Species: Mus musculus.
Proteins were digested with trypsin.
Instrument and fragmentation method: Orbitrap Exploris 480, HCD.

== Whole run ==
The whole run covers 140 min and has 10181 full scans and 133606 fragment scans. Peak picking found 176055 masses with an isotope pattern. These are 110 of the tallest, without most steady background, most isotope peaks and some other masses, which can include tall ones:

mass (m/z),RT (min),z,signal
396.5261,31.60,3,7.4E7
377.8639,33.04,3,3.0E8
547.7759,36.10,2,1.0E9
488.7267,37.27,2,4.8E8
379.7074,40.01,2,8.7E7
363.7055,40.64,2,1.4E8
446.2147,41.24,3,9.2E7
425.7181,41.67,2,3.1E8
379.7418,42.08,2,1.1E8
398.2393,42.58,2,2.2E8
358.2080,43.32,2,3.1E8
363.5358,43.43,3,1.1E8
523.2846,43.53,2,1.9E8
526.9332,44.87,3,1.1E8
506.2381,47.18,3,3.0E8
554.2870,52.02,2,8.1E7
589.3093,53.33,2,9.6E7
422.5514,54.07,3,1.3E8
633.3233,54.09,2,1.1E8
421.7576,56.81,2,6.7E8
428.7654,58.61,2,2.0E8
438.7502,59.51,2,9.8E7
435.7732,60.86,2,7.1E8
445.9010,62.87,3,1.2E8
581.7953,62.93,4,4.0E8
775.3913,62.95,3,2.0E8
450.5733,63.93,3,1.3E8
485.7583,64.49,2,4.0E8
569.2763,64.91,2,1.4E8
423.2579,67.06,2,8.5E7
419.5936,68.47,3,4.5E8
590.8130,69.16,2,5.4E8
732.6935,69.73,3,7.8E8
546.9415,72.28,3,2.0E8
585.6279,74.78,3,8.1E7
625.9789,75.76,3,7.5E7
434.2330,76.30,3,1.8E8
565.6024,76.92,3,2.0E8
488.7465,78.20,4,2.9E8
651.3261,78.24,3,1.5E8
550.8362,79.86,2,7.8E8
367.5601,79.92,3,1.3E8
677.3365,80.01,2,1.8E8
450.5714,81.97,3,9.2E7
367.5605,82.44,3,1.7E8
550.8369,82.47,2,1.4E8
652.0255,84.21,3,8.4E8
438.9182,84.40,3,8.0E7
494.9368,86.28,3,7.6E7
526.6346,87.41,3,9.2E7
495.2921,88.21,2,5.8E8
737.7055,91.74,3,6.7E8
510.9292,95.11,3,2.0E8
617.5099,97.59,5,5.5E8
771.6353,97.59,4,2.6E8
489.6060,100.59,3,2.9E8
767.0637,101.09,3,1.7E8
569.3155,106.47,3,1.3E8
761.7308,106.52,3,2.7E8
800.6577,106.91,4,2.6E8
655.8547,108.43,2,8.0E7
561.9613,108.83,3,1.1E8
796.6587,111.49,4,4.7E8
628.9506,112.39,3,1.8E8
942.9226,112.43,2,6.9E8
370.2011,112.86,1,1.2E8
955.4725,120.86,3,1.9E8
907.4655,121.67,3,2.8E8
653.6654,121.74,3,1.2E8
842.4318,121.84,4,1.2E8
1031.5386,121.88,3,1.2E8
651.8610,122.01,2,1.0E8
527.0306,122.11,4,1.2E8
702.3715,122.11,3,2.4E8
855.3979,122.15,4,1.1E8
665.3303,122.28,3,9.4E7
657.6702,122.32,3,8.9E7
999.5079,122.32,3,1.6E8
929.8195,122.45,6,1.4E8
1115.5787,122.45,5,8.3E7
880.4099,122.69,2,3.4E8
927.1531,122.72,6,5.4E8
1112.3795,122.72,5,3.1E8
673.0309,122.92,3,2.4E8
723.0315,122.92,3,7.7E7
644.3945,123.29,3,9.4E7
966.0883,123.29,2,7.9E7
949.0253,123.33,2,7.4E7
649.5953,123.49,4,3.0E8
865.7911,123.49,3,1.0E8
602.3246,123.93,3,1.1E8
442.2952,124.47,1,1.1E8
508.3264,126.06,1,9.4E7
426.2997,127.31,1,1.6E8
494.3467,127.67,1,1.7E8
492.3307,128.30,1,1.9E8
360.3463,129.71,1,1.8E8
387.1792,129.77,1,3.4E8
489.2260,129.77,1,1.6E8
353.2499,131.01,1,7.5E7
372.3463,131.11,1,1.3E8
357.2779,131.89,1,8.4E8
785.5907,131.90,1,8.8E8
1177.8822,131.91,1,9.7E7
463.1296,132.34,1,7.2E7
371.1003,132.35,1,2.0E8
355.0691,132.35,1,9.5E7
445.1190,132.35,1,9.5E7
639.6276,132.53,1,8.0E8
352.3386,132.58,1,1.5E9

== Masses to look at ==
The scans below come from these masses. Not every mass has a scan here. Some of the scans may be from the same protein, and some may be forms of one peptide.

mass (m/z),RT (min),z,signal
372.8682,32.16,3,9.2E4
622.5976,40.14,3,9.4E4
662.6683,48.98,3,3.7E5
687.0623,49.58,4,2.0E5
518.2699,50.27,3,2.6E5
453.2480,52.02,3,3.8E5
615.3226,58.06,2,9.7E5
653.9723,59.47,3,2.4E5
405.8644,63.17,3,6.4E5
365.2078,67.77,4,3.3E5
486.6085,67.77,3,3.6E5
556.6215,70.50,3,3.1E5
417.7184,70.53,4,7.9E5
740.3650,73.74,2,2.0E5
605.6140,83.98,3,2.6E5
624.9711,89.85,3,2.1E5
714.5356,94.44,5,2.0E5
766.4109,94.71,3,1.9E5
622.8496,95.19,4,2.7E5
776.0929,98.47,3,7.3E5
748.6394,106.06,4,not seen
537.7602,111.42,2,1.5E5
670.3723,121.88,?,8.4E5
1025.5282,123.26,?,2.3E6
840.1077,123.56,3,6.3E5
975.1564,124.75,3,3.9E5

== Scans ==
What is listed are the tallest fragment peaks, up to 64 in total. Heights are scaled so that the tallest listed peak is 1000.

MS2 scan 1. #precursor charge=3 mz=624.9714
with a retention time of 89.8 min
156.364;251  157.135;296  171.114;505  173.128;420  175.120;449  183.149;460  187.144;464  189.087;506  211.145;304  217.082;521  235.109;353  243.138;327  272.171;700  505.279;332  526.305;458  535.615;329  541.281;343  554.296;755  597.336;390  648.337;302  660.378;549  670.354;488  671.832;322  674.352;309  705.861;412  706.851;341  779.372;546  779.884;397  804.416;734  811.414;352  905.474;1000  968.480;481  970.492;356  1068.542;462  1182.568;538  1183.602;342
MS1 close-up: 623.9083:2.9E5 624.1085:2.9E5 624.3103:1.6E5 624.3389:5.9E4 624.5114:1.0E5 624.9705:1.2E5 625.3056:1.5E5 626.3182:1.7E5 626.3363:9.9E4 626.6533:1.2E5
Assignment: DTVDFLNYTATAEERK
Confidence in the match: 0.90
Marked peaks:
905.47 y8
804.42 y7
779.37 y13^2+
1182.57 y10
217.08 b2
189.09 a2
1068.54 y9
648.34 y11^2+

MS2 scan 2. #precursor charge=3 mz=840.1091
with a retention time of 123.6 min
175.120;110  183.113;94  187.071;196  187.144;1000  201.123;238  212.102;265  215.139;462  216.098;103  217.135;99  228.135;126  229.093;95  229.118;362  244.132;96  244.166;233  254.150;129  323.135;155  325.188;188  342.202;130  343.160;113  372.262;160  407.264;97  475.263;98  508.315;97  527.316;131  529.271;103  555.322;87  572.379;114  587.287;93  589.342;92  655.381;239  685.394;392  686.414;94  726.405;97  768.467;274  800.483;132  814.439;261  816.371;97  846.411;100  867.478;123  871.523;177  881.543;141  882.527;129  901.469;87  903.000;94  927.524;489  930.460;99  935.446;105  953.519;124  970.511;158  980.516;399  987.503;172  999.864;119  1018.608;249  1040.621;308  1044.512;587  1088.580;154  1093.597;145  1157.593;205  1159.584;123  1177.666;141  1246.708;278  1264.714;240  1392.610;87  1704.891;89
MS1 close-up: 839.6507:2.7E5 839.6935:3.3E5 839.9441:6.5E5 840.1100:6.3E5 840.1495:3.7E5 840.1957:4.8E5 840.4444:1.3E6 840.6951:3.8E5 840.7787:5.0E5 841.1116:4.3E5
Assignment: TLEPNLFDDNIDIFADLTVKPK
Confidence in the match: 0.90
Marked peaks:
187.14 a2
215.14 b2
1246.71 y11
244.17 y2
325.19 PNL internal
871.52 y8
372.26 y3
800.48 y7
342.20 IDI internal
572.38 y5
343.16 DNI internal
930.46 b8
587.29 PNLFD internal
Probable second peptide in the scan: EGISQEALHTQM[+15.9949]LTAVQEISHLIEPLASAAR (4+), giving y1 175.12, b2 187.07, y5 475.26, y8 814.44, y9 927.52, y11 1177.67

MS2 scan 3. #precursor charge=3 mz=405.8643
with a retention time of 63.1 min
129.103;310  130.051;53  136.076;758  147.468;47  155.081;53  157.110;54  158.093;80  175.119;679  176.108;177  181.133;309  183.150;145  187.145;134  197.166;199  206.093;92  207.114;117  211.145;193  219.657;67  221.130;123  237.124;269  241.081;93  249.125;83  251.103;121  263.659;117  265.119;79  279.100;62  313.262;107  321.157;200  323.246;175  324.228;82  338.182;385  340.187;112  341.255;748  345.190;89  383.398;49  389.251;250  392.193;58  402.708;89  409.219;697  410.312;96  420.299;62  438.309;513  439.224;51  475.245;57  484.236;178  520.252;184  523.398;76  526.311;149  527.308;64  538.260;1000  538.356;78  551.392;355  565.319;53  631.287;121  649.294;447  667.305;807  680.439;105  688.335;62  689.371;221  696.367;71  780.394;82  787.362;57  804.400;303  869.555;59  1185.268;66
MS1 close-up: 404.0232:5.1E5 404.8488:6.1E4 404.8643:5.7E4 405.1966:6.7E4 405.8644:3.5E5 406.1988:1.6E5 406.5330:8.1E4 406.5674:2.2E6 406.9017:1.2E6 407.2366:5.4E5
Assignment: FTYDYHTLR
Confidence in the match: 0.99
Marked peaks:
136.08 Imm-Y
175.12 y1
804.40 y6
389.25 y3
689.37 y5
484.24 y7^2+
526.31 y4
221.13 a2
263.66 y4^2+
402.71 y6^2+
345.19 y5^2+
249.13 b2
158.09 y1-NH3
157.11 y1-H2O

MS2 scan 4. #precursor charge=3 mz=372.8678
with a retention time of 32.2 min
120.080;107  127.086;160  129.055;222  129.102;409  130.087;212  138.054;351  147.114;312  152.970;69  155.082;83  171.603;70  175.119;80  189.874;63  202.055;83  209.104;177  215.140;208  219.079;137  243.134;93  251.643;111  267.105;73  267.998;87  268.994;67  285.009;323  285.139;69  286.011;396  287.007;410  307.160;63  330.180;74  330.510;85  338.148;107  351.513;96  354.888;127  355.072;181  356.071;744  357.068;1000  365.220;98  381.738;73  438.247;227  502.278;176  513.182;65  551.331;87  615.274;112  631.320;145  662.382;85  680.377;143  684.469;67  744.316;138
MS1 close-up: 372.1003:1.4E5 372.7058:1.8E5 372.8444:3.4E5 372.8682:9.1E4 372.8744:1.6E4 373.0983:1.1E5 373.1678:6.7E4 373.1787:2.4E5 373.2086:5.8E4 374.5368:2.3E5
Assignment: unidentified

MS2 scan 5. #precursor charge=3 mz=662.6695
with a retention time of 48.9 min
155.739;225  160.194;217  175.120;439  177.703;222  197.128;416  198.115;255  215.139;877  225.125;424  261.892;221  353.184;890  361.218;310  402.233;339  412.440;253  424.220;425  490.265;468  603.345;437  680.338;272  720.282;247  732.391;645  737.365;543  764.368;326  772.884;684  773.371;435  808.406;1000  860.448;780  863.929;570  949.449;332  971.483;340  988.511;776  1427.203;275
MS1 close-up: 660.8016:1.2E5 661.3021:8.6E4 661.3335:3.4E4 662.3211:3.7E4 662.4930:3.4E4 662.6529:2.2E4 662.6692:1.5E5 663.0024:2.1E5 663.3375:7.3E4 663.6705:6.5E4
Assignment: ELQAANENKQQELESVR
Confidence in the match: 0.99
Marked peaks:
808.41 y14^2+
353.18 b3-H2O
215.14 a2
860.45 y7
988.51 y8
772.88 y13^2+
732.39 y6
863.93 y15-NH3^2+
737.37 y12^2+
490.27 y4
175.12 y1
603.35 y5
424.22 b4-H2O
225.13 b2-H2O
971.48 y8-NH3
764.37 y13-NH3^2+
361.22 y3
680.34 y11^2+

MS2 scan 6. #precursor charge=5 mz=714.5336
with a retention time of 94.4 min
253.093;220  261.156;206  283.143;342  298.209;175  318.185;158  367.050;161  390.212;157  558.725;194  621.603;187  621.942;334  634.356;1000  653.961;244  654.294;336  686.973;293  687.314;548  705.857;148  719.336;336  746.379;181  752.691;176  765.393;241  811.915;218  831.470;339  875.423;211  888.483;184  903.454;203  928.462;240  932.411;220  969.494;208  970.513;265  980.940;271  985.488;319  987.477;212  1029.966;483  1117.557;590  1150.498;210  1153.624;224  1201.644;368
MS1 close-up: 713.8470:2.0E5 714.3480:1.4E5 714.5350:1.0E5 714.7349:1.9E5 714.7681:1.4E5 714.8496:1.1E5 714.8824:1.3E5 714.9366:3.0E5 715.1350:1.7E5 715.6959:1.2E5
Assignment: VPHDPVALEEHFRDDDEGPVSNQGYMPYLNK
Confidence in the match: 0.60
Marked peaks:
634.36 y5
687.31 b18^3+ 13C
1029.97 b18^2+
719.34 b19^3+
985.49 y8
686.97 b18^3+
765.39 y6
928.46 y7
261.16 y2

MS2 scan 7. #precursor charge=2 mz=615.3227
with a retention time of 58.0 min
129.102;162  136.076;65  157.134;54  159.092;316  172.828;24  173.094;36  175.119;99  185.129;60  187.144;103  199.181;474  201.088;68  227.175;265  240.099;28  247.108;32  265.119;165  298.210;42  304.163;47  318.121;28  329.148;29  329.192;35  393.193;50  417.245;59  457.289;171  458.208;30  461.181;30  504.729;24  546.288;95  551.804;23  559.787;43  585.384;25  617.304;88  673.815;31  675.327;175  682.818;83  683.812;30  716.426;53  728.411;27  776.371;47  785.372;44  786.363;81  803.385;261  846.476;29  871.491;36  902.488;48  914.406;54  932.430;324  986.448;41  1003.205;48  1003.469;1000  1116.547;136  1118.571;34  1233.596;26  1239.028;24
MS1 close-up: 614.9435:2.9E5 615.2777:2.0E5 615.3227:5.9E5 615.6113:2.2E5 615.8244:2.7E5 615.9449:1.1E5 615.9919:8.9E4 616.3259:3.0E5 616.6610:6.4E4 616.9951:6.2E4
Assignment: LLAEQEELER
Confidence in the match: 0.99
Marked peaks:
1003.47 y8
199.18 a2
932.43 y7
227.18 b2
803.39 y6
675.33 y5
1116.55 y9
175.12 y1
546.29 y4
786.36 y6-NH3
201.09 AE internal
185.13 LA internal
417.25 y3
157.13 LA-CO internal
393.19 y6-H2O^2+
304.16 y2
785.37 y6-H2O
298.21 b3
986.45 y8-NH3
173.09 AE-CO internal
458.21 y7-NH3^2+
329.15 AEQ internal

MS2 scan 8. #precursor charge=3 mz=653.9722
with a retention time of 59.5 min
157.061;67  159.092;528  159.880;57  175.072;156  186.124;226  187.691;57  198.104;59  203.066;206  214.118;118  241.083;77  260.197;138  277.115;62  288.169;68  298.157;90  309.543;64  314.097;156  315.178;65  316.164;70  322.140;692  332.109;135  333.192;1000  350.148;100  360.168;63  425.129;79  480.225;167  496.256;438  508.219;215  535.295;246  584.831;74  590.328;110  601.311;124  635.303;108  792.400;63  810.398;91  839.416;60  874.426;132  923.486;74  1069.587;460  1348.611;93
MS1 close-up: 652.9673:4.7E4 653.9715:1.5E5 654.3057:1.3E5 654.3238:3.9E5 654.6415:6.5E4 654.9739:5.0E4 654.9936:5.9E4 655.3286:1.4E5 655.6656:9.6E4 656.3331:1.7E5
Assignment: SDEEDSEVPSGVKPEDLK
Confidence in the match: 0.90
Marked peaks:
1069.59 y10
535.30 y10^2+
203.07 b2
314.10 b3-H2O
175.07 a2
260.20 y2
332.11 b3
601.31 y5
584.83 y11^2+

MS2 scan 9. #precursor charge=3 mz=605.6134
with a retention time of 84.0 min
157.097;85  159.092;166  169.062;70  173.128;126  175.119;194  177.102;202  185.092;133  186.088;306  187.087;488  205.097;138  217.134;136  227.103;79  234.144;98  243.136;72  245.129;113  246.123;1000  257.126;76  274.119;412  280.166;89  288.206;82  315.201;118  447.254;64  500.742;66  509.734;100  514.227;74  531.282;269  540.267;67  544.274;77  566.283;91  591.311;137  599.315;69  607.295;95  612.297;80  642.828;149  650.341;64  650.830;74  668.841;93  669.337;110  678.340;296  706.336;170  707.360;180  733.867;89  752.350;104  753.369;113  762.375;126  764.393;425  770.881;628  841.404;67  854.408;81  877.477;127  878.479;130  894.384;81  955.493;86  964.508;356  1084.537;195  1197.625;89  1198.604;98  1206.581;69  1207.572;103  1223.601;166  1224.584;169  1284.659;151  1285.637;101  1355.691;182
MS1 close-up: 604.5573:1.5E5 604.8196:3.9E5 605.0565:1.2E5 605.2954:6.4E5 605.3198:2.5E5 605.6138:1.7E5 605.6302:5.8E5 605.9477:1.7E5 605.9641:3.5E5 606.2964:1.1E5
Assignment: no reliable match

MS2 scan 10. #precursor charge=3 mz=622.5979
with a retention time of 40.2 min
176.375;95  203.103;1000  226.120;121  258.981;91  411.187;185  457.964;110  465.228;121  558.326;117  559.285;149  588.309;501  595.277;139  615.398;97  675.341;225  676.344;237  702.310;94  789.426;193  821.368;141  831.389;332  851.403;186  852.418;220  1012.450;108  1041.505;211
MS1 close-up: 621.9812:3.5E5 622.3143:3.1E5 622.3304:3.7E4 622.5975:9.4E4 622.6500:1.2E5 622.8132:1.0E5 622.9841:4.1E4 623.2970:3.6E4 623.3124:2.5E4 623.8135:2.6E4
Assignment: QYHEQEETPEMM[+15.9949]AAR
Confidence in the match: 0.30
Not ruled out: QYHEQEETPEM[+15.9949]MAAR (0.30)
Same sequence; the site is what is uncertain.
Marked peaks, taking the likeliest candidate:
411.19 y7^2+
821.37 y7
595.28 y5

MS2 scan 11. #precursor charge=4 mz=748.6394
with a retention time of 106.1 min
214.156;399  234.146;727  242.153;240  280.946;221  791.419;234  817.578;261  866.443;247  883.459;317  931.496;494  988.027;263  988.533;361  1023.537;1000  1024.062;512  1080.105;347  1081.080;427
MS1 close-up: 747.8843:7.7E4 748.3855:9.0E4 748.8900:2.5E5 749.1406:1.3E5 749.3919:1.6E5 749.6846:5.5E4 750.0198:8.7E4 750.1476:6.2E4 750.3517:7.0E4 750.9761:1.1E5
Assignment: QLDSSNSTIAILQTEKDKLDLEVTDSK
Confidence in the match: 0.90
Marked peaks:
1023.54 y18^2+
234.15 y2
931.50 y16^2+
214.16 a2
988.53 y17^2+ 13C
1080.11 y19^2+
988.03 y17^2+
866.44 y15-NH3^2+
242.15 b2
791.42 y7

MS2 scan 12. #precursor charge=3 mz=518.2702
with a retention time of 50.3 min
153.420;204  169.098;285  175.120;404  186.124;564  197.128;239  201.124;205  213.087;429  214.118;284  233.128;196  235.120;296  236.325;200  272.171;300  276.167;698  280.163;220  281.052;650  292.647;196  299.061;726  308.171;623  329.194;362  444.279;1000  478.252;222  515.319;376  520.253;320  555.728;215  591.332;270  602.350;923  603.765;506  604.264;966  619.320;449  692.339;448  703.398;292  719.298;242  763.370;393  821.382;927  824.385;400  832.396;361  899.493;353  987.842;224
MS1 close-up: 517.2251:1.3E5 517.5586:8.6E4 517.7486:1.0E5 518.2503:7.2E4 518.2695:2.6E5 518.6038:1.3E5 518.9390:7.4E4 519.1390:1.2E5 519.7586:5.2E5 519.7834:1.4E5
Assignment: LGHPDVSGSTSAPSLK
Confidence in the match: 0.99
Marked peaks:
444.28 y4
602.35 y6
308.17 b3
619.32 b6
763.37 b8
515.32 y5
832.40 b9-H2O
520.25 b5
703.40 y7

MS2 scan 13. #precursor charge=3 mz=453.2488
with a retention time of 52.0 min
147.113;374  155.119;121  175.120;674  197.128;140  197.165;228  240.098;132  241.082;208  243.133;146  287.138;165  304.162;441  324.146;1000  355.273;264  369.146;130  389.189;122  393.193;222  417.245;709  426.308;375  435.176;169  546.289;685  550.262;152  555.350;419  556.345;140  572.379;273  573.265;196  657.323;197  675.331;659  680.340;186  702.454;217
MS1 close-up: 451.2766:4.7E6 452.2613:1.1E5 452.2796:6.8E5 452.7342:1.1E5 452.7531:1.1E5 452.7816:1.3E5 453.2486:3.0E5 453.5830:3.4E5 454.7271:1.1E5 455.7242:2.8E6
Compared with scan 7, this peptide measures about 128.09 Da heavier. Recurring here: that scan's y1, y2, y3, y4 and y5. Shifted by that mass: scan 7's b2 to 355.27 (b3 here), b3 to 426.31 (b4 here).
Assignment: KLLAEQEELER
Confidence in the match: 0.99
Marked peaks:
417.25 y3
546.29 y4
175.12 y1
675.33 y5
304.16 y2
555.35 b5
426.31 b4
355.27 b3
393.19 y6-H2O^2+
657.32 y5-H2O
287.14 y2-NH3
550.26 y9-NH3^2+
243.13 EL internal

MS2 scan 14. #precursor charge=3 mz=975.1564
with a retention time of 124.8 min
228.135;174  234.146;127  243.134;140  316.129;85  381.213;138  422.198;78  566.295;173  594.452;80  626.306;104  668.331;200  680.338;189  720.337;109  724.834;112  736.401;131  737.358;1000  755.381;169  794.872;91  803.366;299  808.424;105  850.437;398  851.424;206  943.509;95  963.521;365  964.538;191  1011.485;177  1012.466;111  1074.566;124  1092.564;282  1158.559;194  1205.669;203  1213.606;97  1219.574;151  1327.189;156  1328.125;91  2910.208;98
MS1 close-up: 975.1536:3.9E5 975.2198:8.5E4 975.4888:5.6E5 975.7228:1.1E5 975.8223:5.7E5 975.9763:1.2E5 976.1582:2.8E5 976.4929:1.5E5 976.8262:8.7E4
Assignment: INFDDNKDGLSAWELIELIGNGQFSK
Confidence in the match: 0.90
Marked peaks:
737.36 y7
850.44 y8
963.52 y9
803.37 b14^2+
1092.56 y10
1205.67 y11
680.34 y6
228.14 b2
566.30 y5
1219.57 b11
243.13 EL internal
381.21 y3
234.15 y2
1074.57 y10-H2O
720.34 y7-NH3
808.42 y14-H2O^2+
316.13 WE internal

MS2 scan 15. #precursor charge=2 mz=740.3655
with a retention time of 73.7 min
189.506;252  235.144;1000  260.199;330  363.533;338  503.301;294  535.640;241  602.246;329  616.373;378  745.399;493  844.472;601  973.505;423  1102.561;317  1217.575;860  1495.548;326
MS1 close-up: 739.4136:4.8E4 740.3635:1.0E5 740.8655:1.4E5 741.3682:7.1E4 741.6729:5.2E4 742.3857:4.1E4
Assignment: VYDEEVEEQVLK
Confidence in the match: 0.99
Marked peaks:
235.14 a2
1217.58 y10
844.47 y7
745.40 y6
973.51 y8
616.37 y5
260.20 y2
1102.56 y9

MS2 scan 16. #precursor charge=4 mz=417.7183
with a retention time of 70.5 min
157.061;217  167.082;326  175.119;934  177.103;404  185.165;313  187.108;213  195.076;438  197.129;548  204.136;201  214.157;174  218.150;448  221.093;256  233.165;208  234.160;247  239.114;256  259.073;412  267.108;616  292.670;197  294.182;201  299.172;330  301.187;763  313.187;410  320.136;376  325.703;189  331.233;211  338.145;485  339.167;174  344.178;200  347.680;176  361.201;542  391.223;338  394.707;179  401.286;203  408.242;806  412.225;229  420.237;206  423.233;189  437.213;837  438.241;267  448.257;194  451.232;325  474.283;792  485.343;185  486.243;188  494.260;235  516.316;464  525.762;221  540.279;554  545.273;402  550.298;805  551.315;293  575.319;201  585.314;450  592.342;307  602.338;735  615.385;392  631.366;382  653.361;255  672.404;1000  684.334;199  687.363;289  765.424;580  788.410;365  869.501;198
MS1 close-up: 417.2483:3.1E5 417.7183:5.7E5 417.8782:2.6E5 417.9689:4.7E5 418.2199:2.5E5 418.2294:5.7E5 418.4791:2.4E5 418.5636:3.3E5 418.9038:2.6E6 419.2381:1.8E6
Assignment: HEAIKDSVTHLFDR
Confidence in the match: 0.99
Marked peaks:
175.12 y1
437.21 y3
550.30 y4
267.11 b2
338.15 b3
545.27 y9^2+
320.14 b3-H2O
788.41 y6
451.23 b4
687.36 y5
239.11 a2
344.18 y5^2+
423.23 a4
394.71 y6^2+
347.68 b6^2+
339.17 b6-NH3^2+

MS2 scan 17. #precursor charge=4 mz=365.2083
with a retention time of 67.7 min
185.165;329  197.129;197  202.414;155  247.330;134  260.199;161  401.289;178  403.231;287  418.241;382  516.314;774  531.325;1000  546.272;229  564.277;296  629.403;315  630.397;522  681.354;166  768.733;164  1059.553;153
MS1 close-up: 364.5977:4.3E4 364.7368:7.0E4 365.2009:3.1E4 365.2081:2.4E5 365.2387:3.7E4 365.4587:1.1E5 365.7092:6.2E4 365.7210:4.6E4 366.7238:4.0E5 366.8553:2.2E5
Assignment: VEHLTTFVLDRK
Confidence in the match: 0.90
Marked peaks:
531.33 y4
630.40 y5
418.24 y3
681.35 b6

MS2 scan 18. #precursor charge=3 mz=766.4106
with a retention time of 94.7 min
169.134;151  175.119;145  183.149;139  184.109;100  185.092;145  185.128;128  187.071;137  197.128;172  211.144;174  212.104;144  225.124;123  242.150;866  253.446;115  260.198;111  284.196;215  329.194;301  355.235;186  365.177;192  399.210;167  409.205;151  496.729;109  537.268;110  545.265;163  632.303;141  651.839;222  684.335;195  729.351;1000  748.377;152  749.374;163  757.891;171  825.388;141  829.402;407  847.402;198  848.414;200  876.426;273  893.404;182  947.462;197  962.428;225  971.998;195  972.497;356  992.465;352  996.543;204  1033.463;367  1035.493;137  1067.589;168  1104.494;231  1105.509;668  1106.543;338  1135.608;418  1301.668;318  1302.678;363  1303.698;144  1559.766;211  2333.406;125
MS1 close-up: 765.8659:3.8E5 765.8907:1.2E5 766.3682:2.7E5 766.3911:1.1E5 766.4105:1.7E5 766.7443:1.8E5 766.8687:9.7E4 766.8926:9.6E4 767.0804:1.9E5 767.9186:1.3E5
Assignment: LQIPGTKPVSSELAFPSSEPGR
Confidence in the match: 0.90
Marked peaks:
729.35 y7
242.15 b2
972.50 y19^2+ 13C
329.19 y3
876.43 y8
1559.77 y15
947.46 y9
972.00 y19^2+
365.18 y7^2+
355.24 b3
545.27 y5
175.12 y1
632.30 y6
225.12 b2-NH3

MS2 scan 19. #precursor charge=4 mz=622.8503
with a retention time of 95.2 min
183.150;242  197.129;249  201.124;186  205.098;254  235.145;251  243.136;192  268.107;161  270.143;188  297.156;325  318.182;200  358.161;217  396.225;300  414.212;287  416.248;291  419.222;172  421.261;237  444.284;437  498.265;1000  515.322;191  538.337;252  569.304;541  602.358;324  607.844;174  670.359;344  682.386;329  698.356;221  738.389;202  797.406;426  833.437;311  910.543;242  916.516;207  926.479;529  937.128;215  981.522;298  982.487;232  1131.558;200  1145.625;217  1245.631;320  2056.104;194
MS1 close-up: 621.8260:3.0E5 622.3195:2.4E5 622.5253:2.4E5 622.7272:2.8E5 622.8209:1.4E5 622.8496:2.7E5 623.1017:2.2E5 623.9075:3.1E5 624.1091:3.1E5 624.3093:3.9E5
Against scan 12, the neutral mass is about 935.58 Da heavier. Recurring here: that scan's y4, y5 and y6.
Assignment: KIPAGAVSVLLGHPDVSGSTSAPSLK
Confidence in the match: 0.90
Marked peaks:
926.48 y19^2+
444.28 y4
297.16 PAGA internal
602.36 y6
1245.63 y13
833.44 y17^2+
396.23 PAGAV internal
538.34 b6
197.13 b4-NH3^2+
421.26 LLGH internal
1131.56 y12-NH3
515.32 y5

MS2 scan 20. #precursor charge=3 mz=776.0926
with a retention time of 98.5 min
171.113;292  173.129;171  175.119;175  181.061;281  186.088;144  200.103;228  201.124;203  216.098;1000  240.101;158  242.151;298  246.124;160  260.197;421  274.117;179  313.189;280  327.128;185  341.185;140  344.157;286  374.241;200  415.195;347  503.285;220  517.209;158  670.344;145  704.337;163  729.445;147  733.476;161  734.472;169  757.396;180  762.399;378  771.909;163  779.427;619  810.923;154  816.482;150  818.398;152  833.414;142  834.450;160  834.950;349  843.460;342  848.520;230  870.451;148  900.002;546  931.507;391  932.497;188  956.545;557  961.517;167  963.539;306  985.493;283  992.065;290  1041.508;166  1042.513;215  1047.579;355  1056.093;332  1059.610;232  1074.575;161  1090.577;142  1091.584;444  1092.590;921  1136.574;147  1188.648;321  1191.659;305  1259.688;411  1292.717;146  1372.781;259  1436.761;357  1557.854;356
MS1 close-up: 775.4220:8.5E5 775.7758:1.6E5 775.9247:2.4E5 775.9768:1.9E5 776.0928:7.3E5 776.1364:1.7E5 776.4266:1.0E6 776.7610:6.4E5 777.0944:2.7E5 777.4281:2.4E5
Assignment: SQQALLQGQLAEKDSLIENLK
Confidence in the match: 0.99
Marked peaks:
216.10 b2
779.43 y14^2+
956.55 y17^2+
900.00 y16^2+
260.20 y2
1259.69 y11
931.51 y8
1557.85 y14
1047.58 y19-NH3^2+
834.95 y15-NH3^2+
415.20 b4
843.46 y15^2+
1056.09 y19^2+
1188.65 y10
242.15 LQ internal
992.07 y18^2+
344.16 b3
313.19 QAL internal
1372.78 y12
1059.61 y9
200.10 QA internal
503.29 y4
201.12 SL internal
374.24 y3
327.13 b3-NH3
173.13 SL-CO internal
834.45 y15-H2O^2+
816.48 y7
729.45 y6
186.09 QG internal
1090.58 b20^2+

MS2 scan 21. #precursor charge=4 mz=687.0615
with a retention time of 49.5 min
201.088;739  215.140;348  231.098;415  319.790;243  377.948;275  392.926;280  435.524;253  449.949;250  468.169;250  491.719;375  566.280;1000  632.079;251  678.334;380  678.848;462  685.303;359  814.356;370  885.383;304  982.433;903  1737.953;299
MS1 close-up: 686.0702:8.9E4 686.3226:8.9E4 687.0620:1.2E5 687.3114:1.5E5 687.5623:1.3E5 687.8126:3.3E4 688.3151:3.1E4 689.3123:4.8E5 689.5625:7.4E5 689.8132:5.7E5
Assignment: AEETEQMIEKETSKEPAEGGDGSHR
Confidence in the match: 0.60
Marked peaks:
982.43 y10
201.09 b2
491.72 y10^2+
814.36 y8
685.30 y7
885.38 y9

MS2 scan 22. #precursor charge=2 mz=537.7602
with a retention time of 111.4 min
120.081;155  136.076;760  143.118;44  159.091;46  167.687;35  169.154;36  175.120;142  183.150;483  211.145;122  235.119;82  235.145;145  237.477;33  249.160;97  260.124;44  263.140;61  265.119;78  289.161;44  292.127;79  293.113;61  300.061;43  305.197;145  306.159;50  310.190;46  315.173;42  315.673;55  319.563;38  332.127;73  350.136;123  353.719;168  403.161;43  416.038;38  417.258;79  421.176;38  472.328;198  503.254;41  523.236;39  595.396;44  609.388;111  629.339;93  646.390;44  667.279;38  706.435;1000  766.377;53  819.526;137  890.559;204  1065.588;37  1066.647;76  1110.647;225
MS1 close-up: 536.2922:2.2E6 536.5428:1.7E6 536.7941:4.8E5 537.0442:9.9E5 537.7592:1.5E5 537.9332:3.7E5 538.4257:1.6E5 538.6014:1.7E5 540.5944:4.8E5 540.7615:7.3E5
Assignment: not identified

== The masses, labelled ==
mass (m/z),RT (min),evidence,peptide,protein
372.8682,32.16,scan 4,unknown,-
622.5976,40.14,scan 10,QYHEQEETPEMM[+15.9949]AAR (only a guess),"Eps8, if the peptide is right"
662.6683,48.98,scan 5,ELQAANENKQQELESVR,Swap70
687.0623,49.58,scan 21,AEETEQMIEKETSKEPAEGGDGSHR (uncertain),"Vat1l, if the peptide is right"
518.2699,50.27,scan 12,LGHPDVSGSTSAPSLK,Washc2
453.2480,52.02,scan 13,KLLAEQEELER,Swap70
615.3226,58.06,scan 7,LLAEQEELER,Swap70
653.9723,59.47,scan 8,SDEEDSEVPSGVKPEDLK,Washc2
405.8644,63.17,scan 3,FTYDYHTLR,Fxyd1
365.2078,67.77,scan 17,VEHLTTFVLDRK,Eps8
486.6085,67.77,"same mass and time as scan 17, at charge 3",VEHLTTFVLDRK,Eps8
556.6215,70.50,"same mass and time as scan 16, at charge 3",HEAIKDSVTHLFDR,Vat1l
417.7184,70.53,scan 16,HEAIKDSVTHLFDR,Vat1l
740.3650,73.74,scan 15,VYDEEVEEQVLK,Washc2
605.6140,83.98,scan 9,unknown,-
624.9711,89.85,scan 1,DTVDFLNYTATAEERK,Eps8
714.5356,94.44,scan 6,VPHDPVALEEHFRDDDEGPVSNQGYMPYLNK (uncertain),"Swap70, if the peptide is right"
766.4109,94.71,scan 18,LQIPGTKPVSSELAFPSSEPGR,Washc2
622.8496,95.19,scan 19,KIPAGAVSVLLGHPDVSGSTSAPSLK,Washc2
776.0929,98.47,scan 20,SQQALLQGQLAEKDSLIENLK,Uso1
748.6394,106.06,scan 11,QLDSSNSTIAILQTEKDKLDLEVTDSK,Uso1
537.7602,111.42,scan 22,unknown,-
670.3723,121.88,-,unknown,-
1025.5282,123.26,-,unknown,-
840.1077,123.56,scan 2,TLEPNLFDDNIDIFADLTVKPK,Washc2
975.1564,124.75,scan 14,INFDDNKDGLSAWELIELIGNGQFSK,Swap70

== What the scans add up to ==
- Scans 1 and 17: 2 peptides of Epidermal growth factor receptor kinase substrate 8 (Eps8, Q08509). These scans cover residues 67-78 and 389-404 of its 821 residues. Scan 10 may belong here too.
- Scans 2, 8, 12, 15, 18 and 19: 6 peptides of WASH complex subunit 2 (Washc2, Q6PGL7). These scans cover residues 98-109, 394-419, 723-740, 969-990 and 1250-1271 of its 1334 residues.
- Scans 5, 7, 13 and 14: 4 peptides of Switch-associated protein 70 (Swap70, Q6A028). These scans cover residues 164-189, 329-339 and 343-359 of its 585 residues. Scan 6 may belong here too.
- Scans 11 and 20: 2 peptides of General vesicular transport factor p115 (Uso1, Q9Z1Z0). These scans cover residues 744-764 and 877-903 of its 959 residues.